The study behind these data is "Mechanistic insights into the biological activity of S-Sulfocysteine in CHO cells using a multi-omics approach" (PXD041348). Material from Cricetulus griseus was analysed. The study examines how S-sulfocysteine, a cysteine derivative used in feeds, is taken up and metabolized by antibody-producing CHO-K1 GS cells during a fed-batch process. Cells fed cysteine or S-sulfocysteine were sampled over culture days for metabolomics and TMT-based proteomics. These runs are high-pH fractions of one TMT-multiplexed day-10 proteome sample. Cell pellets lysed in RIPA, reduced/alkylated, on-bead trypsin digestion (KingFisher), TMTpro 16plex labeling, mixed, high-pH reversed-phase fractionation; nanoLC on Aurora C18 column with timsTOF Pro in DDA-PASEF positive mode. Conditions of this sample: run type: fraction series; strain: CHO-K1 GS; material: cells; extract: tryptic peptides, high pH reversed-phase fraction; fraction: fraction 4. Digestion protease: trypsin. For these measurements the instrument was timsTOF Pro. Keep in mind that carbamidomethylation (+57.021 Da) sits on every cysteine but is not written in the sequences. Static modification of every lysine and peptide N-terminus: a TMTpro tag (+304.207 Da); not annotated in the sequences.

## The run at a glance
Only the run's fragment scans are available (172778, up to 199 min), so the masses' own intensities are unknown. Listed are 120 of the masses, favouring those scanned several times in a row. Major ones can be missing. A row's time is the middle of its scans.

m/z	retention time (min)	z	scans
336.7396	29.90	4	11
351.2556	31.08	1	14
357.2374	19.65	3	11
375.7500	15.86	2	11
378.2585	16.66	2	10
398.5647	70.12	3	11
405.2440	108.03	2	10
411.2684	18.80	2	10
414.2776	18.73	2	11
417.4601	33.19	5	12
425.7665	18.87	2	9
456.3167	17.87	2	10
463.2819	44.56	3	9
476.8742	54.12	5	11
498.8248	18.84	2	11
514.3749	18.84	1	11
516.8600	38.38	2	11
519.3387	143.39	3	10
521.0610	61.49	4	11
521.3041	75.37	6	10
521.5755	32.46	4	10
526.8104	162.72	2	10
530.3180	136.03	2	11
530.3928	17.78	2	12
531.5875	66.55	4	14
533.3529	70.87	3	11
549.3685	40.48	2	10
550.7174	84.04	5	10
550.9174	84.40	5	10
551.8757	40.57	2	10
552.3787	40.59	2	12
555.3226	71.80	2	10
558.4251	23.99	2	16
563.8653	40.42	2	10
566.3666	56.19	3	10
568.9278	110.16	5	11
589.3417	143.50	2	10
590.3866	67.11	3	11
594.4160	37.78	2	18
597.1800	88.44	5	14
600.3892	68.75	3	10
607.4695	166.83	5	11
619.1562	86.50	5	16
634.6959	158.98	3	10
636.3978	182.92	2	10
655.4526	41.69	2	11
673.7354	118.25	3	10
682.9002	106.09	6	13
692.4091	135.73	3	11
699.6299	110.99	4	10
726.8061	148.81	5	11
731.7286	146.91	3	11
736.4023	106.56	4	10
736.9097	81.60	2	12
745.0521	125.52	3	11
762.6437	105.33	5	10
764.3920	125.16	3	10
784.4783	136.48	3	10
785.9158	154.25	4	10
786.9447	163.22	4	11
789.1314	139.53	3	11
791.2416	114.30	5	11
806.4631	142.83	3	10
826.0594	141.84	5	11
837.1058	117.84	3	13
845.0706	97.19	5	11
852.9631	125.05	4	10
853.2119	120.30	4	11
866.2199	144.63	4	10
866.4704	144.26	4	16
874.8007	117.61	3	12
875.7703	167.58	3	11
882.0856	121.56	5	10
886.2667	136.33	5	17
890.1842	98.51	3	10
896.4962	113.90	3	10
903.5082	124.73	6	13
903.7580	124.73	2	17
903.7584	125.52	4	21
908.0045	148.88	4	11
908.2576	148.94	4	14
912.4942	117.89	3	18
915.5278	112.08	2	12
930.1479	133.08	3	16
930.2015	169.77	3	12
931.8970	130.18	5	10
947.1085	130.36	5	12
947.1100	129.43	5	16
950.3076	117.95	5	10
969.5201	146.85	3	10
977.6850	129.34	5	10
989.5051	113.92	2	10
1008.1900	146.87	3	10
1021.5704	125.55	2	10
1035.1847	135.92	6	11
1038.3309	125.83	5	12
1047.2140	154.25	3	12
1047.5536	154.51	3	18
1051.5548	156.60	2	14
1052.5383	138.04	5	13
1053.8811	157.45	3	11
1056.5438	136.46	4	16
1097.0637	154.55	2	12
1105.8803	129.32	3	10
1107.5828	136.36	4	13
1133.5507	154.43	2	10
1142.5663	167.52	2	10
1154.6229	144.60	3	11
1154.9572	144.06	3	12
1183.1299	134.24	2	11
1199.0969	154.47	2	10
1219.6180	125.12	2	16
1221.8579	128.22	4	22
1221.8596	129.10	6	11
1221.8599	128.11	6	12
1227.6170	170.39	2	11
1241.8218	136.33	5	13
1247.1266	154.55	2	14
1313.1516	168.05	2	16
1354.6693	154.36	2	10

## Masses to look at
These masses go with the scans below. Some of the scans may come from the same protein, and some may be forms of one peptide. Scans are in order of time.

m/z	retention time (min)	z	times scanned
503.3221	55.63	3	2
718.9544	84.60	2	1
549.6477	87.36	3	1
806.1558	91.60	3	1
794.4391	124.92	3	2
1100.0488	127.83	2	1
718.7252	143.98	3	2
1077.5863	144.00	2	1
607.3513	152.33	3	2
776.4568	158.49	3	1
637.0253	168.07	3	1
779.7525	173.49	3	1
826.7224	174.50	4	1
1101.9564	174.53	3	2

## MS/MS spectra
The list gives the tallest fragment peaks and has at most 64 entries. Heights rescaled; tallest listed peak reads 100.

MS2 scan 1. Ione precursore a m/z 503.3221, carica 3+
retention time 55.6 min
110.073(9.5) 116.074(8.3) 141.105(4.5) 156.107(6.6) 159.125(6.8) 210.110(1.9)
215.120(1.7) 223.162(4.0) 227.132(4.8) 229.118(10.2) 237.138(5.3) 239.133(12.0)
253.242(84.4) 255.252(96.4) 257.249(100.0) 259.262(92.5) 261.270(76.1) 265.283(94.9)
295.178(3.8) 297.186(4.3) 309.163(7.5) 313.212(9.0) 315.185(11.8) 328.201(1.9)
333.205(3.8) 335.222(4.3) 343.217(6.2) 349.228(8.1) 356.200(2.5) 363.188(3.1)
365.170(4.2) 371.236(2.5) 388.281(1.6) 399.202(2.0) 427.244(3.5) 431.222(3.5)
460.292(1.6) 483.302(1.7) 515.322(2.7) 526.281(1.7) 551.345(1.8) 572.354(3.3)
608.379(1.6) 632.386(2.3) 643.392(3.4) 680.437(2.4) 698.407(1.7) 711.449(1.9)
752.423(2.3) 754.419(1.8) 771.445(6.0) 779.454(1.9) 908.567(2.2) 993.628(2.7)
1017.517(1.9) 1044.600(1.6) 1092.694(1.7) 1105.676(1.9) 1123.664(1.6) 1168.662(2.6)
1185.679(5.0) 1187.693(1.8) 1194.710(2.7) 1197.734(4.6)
Explained peaks:
- y8, 771.445
- y7, 643.392
- y6, 572.354
- b4, 993.628
- y5, 515.322
- y3-NH3, 328.201
- y8-NH3, 754.419
- b5, 1092.694
- b3-NH3(2+), 460.292
Candidates, best first:
1. KQAGVAIGR - 90%

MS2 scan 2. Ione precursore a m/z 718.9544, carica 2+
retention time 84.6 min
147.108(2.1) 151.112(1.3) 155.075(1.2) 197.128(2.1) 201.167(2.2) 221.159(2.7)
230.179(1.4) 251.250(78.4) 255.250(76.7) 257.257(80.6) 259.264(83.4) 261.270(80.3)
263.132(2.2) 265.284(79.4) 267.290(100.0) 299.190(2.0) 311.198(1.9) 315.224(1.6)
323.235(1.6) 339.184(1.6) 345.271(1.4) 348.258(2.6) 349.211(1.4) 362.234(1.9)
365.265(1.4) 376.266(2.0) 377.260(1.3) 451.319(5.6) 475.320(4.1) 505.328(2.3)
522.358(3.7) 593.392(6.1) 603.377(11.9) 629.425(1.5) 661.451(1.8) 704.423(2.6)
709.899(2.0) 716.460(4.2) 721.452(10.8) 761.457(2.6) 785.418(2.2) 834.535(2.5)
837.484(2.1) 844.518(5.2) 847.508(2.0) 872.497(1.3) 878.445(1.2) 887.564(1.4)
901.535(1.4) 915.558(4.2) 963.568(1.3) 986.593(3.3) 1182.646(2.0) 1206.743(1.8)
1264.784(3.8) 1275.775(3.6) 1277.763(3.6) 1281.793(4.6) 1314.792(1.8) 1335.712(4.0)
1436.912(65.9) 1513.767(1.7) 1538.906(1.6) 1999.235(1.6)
Explained peaks:
- prec, 1436.912
- b3, 603.377
- y4, 721.452
- y3, 593.392
- y1, 451.319
- b5, 844.518
- b4, 716.460
- b6, 915.558
- b2, 475.320
- y2, 522.358
- b7, 986.593
- y4-NH3, 704.423
- y5, 834.535
- y2-NH3, 505.328
- b1, 362.234
- a6, 887.564
Candidates, best first:
1. GLQIQAAK - 90%

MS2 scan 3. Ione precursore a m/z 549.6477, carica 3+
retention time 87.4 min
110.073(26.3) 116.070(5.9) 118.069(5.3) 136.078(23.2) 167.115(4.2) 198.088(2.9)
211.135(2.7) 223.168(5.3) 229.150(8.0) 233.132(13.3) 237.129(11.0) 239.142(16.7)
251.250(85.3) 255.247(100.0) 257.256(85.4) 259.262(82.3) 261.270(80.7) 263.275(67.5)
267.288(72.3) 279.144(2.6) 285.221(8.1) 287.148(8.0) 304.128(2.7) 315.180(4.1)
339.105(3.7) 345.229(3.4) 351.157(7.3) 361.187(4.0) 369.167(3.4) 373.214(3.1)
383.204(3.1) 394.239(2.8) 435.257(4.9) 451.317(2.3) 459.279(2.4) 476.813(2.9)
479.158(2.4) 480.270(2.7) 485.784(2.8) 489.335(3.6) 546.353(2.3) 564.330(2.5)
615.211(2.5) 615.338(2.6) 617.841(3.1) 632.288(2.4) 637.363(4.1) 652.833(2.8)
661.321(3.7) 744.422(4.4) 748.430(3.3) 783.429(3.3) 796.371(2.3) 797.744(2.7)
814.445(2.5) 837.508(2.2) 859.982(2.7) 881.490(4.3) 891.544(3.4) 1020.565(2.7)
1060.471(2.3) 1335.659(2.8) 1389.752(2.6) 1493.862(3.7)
Explained peaks: -
Candidates, best first: no peptide assigned

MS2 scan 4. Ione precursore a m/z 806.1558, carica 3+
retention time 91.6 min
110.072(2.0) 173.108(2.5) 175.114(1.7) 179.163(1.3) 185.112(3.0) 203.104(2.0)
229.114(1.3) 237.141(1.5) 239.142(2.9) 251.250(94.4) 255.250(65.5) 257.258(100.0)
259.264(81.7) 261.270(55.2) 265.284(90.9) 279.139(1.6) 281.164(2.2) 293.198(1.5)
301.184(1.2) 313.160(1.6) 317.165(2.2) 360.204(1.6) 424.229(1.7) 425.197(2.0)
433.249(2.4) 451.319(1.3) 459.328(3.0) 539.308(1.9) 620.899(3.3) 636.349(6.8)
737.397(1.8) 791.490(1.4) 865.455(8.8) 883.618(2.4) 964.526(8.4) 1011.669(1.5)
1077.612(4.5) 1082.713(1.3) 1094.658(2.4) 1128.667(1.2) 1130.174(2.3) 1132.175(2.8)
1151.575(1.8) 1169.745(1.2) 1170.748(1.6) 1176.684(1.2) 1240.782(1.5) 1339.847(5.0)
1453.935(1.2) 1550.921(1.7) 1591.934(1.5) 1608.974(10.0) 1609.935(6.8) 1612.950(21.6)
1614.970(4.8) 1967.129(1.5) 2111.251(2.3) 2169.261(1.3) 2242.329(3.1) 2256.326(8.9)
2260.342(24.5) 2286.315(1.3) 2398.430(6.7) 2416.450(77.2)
Explained peaks:
- prec, 2416.450
- b5, 865.455
- b6, 964.526
- b3, 636.349
- y7, 1339.847
- b7, 1077.612
- y6(2+), 620.899
- y2, 883.618
- b4, 737.397
- y5 isotope, 1170.748
- y3, 1011.669
- y6, 1240.782
- y4, 1082.713
- y1, 451.319
- b8, 1176.684
- y5, 1169.745
Candidates, best first:
1. TTETQVLVASAQKK - 90%

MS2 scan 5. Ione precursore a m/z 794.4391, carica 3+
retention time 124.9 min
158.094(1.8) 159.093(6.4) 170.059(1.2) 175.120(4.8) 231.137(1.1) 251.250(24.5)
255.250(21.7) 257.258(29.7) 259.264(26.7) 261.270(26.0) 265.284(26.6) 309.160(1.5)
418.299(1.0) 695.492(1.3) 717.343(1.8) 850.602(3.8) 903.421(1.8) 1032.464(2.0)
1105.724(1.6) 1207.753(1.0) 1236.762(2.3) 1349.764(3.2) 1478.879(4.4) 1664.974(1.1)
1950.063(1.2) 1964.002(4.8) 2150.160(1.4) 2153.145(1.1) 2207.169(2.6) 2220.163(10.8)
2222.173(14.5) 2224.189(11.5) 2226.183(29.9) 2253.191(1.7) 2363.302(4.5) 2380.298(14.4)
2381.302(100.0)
Explained peaks:
- prec, 2381.302
- Imm-W, 159.093
- y14, 1964.002
- y1, 175.120
- b8, 1478.879
- b2, 850.602
- b14, 2207.169
- b6, 1236.762
- y8, 1032.464
- y6, 717.343
- y1-NH3, 158.094
- y7, 903.421
- b5, 1105.724
- b12, 1950.063
- b9, 1664.974
- b1, 418.299
Candidates, best first:
1. LKPGTMIEWGNNWAR - 90%

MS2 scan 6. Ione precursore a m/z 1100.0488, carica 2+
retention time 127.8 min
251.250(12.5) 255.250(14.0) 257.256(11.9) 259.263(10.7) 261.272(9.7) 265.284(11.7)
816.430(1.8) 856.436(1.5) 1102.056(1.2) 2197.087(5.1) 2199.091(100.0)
Explained peaks:
- prec, 2199.091
- b5, 816.430
- y4, 856.436
Candidates, best first:
1. FSGGYPALMDCMNK - 60%
2. anything else - 40%

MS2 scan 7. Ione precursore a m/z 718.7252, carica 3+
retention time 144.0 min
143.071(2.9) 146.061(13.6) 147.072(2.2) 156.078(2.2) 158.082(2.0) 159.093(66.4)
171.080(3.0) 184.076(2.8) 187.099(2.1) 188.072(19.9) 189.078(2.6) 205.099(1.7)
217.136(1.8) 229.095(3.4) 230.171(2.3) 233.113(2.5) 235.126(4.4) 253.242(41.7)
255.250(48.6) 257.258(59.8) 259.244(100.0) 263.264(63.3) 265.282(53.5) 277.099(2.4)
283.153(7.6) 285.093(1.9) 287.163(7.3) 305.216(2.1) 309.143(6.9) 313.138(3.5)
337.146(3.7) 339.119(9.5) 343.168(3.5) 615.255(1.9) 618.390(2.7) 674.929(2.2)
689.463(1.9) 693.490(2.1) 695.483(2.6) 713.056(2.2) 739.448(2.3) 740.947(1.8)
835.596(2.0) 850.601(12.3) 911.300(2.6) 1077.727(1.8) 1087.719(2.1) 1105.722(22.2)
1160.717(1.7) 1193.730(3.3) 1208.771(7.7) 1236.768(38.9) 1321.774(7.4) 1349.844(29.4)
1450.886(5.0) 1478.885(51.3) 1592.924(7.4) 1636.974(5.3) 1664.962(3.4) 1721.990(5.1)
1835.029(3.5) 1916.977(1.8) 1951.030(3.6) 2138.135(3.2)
Relative to scan 5, the neutral mass is about 227.14 Da lighter. Recurring here: that scan's b2, b5, b6, b8 and b9.
Explained peaks:
- Imm-W, 159.093
- b8, 1478.885
- b6, 1236.768
- b7, 1349.844
- b5, 1105.722
- b2, 850.601
- a6, 1208.771
- a9, 1636.974
- b10, 1721.990
- a8, 1450.886
- b9, 1664.962
- prec-NH3(3+), 713.056
- b5-H2O, 1087.719
- tag ion, 305.216
- a5, 1077.727
- y1, 205.099
Candidates, best first:
1. LKPGTMIEWGNNW - 99%

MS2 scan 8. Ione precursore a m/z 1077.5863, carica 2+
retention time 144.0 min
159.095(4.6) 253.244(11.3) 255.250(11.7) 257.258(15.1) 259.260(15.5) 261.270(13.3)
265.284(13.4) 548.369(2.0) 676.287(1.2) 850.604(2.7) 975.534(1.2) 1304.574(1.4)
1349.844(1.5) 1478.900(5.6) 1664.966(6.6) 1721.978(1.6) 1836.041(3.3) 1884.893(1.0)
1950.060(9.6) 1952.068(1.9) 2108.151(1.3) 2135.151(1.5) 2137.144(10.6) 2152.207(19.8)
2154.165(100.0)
Same neutral mass as scan 7, at another charge and at about the same time. Recurring here: scan 7's b2, b7, b8, b9 and b10.
Explained peaks:
- prec, 2154.165
- b12, 1950.060
- b9, 1664.966
- b8, 1478.900
- b11, 1836.041
- b2, 850.604
- b10, 1721.978
- b7, 1349.844
- y11, 1304.574
- b12(2+), 975.534
- y5, 676.287
Candidates, best first:
1. LKPGTMIEWGNNW - 90%

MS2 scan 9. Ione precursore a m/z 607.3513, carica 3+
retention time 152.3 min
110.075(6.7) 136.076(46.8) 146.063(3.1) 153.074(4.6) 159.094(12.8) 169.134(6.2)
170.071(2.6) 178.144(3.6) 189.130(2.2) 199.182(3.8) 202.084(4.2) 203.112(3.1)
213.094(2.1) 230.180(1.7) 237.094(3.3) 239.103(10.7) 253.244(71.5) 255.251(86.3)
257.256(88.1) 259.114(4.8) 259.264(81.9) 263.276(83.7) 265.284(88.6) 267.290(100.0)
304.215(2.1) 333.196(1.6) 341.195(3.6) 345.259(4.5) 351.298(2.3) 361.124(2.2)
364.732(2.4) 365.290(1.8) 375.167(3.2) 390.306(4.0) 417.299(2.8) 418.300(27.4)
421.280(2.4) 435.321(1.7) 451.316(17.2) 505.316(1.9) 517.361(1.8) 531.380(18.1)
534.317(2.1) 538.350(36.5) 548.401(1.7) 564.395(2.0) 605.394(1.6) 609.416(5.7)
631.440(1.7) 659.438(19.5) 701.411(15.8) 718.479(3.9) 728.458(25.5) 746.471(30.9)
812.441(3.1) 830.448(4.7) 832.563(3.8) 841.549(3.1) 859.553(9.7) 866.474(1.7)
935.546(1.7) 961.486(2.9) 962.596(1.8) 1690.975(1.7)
Explained peaks:
- Imm-Y, 136.076
- y2, 538.350
- b4, 746.471
- b1, 418.300
- b4-H2O, 728.458
- b3, 659.438
- b2, 531.380
- y1, 451.316
- y3, 701.411
- b5, 859.553
- y4, 830.448
- a1, 390.306
- a4, 718.479
- b5-H2O, 841.549
- y4-H2O, 812.441
- y5, 961.486
- a3, 631.440
Candidates, best first:
1. ILQSLMEYSK - 99%

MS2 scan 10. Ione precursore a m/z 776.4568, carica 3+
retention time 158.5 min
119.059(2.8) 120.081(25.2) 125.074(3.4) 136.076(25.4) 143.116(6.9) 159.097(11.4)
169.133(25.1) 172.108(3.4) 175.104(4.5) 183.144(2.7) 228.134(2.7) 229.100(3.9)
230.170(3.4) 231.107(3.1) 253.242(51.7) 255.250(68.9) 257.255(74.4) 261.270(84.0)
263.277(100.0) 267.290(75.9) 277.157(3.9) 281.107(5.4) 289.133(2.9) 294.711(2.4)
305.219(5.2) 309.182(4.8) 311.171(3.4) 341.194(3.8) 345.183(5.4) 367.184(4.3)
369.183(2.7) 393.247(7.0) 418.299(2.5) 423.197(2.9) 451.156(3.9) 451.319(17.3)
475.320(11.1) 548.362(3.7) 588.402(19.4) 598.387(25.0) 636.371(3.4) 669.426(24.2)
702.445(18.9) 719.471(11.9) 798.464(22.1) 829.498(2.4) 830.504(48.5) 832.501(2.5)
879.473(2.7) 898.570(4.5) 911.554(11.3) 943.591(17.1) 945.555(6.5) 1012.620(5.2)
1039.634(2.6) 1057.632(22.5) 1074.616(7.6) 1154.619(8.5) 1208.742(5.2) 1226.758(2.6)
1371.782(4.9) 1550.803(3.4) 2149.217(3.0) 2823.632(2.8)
Explained peaks:
- b5, 830.504
- Imm-Y, 136.076
- Imm-F, 120.081
- y2, 598.387
- y3, 669.426
- b7, 1057.632
- y4, 798.464
- b3, 588.402
- b4, 702.445
- y1, 451.319
- b6, 943.591
- y5, 911.554
- b2, 475.320
- y6, 1074.616
- internal NPV, 311.171
- b1, 418.299
Candidates, best first:
1. LGINQINPVYIEAFK - 99%

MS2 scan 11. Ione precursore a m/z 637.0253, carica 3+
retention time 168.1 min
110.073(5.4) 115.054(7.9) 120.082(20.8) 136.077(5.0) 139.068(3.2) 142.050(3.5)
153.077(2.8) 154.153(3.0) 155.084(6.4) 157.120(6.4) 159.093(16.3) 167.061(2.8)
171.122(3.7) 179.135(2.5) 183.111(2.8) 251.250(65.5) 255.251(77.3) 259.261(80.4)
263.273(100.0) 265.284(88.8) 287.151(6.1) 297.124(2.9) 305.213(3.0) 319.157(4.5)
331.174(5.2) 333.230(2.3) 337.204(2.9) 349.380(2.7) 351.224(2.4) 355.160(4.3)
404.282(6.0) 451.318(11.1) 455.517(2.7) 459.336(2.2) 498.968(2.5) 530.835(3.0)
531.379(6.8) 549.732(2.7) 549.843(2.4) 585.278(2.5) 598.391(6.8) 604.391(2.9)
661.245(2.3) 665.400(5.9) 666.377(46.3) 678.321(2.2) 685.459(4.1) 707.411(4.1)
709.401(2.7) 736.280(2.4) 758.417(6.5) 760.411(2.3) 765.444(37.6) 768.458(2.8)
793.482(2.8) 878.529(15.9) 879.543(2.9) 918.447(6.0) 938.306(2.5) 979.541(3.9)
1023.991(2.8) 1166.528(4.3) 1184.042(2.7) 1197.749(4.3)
Explained peaks:
- b3, 666.377
- b4, 765.444
- Imm-F, 120.082
- b5, 878.529
- y1, 451.318
- y2, 598.391
- y3, 758.417
- b1, 404.282
- y4, 918.447
- tag ion, 305.213
Candidates, best first:
1. VFDVIICCFK - 99%

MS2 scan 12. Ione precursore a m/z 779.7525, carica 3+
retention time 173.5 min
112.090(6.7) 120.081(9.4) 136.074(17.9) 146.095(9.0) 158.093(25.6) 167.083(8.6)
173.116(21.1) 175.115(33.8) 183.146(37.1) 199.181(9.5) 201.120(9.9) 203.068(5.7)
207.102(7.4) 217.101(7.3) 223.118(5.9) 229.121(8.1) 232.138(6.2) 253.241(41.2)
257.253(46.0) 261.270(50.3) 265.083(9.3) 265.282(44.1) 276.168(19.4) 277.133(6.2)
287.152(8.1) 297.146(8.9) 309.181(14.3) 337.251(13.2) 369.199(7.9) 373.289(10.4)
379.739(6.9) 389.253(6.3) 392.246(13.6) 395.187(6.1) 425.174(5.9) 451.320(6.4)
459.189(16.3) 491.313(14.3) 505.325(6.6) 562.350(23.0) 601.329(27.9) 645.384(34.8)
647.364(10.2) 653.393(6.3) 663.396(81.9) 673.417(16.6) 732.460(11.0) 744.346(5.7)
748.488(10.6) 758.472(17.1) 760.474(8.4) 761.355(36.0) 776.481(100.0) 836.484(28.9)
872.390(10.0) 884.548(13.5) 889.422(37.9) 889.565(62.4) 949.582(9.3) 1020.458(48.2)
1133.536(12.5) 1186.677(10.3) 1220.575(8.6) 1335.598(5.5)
Explained peaks:
- b5, 776.481
- b4, 663.396
- b6, 889.565
- y8, 1020.458
- y7, 889.422
- y6, 761.355
- b4-H2O, 645.384
- y5, 601.329
- y1-NH3, 158.093
- b3, 562.350
- y2, 276.168
- b5-H2O, 758.472
- b2, 491.313
- b1, 392.246
- y9, 1133.536
- a5, 748.488
- y7-NH3, 872.390
- y10, 1220.575
- y11, 1335.598
Candidates, best first:
1. SVATLILDSLMQCPIDTR - 99%

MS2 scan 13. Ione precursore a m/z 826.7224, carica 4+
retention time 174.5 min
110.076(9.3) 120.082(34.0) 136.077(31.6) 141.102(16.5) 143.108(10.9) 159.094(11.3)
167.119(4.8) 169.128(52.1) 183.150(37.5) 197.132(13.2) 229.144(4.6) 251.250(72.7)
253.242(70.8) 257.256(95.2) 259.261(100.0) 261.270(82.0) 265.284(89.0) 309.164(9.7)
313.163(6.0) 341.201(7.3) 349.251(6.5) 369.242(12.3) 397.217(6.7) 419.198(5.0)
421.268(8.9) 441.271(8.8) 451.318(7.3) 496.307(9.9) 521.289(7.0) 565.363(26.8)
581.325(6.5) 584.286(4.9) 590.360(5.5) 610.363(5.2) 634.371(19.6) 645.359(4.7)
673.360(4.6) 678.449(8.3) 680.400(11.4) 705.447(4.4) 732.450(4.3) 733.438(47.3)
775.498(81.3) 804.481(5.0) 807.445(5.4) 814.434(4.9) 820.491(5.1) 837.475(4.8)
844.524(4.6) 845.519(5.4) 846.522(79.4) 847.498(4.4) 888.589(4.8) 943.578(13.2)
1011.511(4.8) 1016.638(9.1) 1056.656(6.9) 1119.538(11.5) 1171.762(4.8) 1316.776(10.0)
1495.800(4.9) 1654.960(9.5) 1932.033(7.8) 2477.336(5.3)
Explained peaks:
- y5, 775.498
- b5, 846.522
- b4, 733.438
- Imm-Y, 136.077
- y3, 565.363
- b3, 634.371
- b6, 943.578
- Imm-W, 159.094
- y8, 1016.638
- y4, 678.449
- y1, 451.318
- b2, 521.289
- b7, 1056.656
- internal PVLNC, 584.286
- y6, 888.589
- y10-NH3(2+), 673.360
- a4, 705.447
Candidates, best first:
1. ESLVLPIYEGIPVLNCWGALPLGGK - 99%

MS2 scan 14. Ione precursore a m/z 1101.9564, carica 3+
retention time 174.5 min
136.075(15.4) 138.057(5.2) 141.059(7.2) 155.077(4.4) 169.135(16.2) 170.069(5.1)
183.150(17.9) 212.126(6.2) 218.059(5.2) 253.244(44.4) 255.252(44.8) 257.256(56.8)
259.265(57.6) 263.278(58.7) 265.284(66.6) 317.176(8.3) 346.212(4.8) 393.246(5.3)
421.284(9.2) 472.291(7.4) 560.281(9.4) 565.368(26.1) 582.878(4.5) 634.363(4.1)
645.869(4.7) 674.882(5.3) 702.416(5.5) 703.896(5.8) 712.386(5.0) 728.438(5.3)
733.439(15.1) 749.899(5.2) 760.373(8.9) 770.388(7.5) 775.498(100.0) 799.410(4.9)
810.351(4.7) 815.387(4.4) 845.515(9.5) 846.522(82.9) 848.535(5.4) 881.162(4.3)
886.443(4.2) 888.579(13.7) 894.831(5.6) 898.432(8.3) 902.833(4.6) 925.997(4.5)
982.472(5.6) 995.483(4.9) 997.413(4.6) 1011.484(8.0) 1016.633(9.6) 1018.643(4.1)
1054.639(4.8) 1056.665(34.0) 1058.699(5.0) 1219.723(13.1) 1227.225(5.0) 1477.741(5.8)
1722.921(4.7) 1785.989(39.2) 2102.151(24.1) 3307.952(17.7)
Same neutral mass as scan 13, at another charge and at about the same time. Shared peaks include scan 13's b3, b4, b5, b7, y3, y5, y6 and y8.
Explained peaks:
- y5, 775.498
- b5, 846.522
- y14, 1785.989
- b7, 1056.665
- y3, 565.368
- b16, 2102.151
- Imm-Y, 136.075
- b4, 733.439
- y6, 888.579
- b8, 1219.723
- y8, 1016.633
- b3, 634.363
Candidates, best first:
1. ESLVLPIYEGIPVLNCWGALPLGGK - 90%

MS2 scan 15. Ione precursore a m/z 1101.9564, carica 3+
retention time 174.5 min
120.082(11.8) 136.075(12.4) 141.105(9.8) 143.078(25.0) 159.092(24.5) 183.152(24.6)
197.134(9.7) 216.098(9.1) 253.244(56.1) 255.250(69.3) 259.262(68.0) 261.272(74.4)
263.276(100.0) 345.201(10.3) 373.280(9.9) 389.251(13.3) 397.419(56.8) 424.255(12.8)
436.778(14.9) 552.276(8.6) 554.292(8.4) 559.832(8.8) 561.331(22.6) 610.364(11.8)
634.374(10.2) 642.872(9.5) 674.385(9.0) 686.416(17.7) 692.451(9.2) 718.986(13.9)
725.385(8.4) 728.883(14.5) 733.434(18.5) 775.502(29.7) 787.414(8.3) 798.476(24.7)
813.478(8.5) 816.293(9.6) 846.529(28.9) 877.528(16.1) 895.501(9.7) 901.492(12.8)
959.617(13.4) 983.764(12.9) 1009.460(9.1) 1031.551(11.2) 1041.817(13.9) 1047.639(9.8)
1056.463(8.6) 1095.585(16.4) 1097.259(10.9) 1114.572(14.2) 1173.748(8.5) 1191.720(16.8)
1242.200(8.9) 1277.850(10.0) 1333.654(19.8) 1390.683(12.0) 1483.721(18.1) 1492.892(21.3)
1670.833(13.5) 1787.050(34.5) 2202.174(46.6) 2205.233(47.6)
The same precursor as scan 14 and at about the same time. The peaks in common include that scan's b3, b4, b5 and y5.
Explained peaks:
- y5, 775.502
- b5, 846.529
- Imm-W, 159.092
- b4, 733.434
- y7, 959.617
- Imm-Y, 136.075
- b3, 634.374
Candidates, best first:
1. ESLVLPIYEGIPVLNCWGALPLGGK - 60%
2. anything else - 40%

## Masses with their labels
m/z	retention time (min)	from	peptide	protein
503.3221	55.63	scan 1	KQAGVAIGR	Phf5a
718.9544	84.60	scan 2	GLQIQAAK	Actr10
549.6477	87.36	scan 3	unknown	-
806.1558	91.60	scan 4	TTETQVLVASAQKK	Hars1
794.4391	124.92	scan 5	LKPGTMIEWGNNWAR	Nipsnap1
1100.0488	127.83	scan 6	FSGGYPALMDCMNK (uncertain)	Nipsnap1, if the peptide is right
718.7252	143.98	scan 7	LKPGTMIEWGNNW	Nipsnap1
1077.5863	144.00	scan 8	LKPGTMIEWGNNW	Nipsnap1
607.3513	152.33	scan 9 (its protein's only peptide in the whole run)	ILQSLMEYSK	Hook2 (rests on one peptide)
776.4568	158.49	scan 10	LGINQINPVYIEAFK	Cysteine protease (A0A061I0B5)
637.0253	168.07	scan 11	VFDVIICCFK	Hars1
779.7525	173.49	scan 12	SVATLILDSLMQCPIDTR	Actr10
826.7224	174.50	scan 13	ESLVLPIYEGIPVLNCWGALPLGGK	Actr10
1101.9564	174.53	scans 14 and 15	ESLVLPIYEGIPVLNCWGALPLGGK	Actr10

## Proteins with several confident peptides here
- Scans 2, 12, 13 and 14: 3 peptides of Actin-related protein 10 (Actr10, A0A8C2MVT3). These scans cover residues 145-169, 223-230 and 279-296 of its 417 residues. Scan 15 may belong here too.
- Scans 4 and 11: 2 peptides of Histidine--tRNA ligase, cytoplasmic (Hars1, A0A8C2LIL4). These scans cover residues 76-85 and 406-419 of its 509 residues.
- Scans 5, 7 and 8: 2 peptides of Nipsnap homolog 1 (Nipsnap1, A0A061IQW3). These scans cover residues 192-206 of its 284 residues. Scan 6 may belong here too.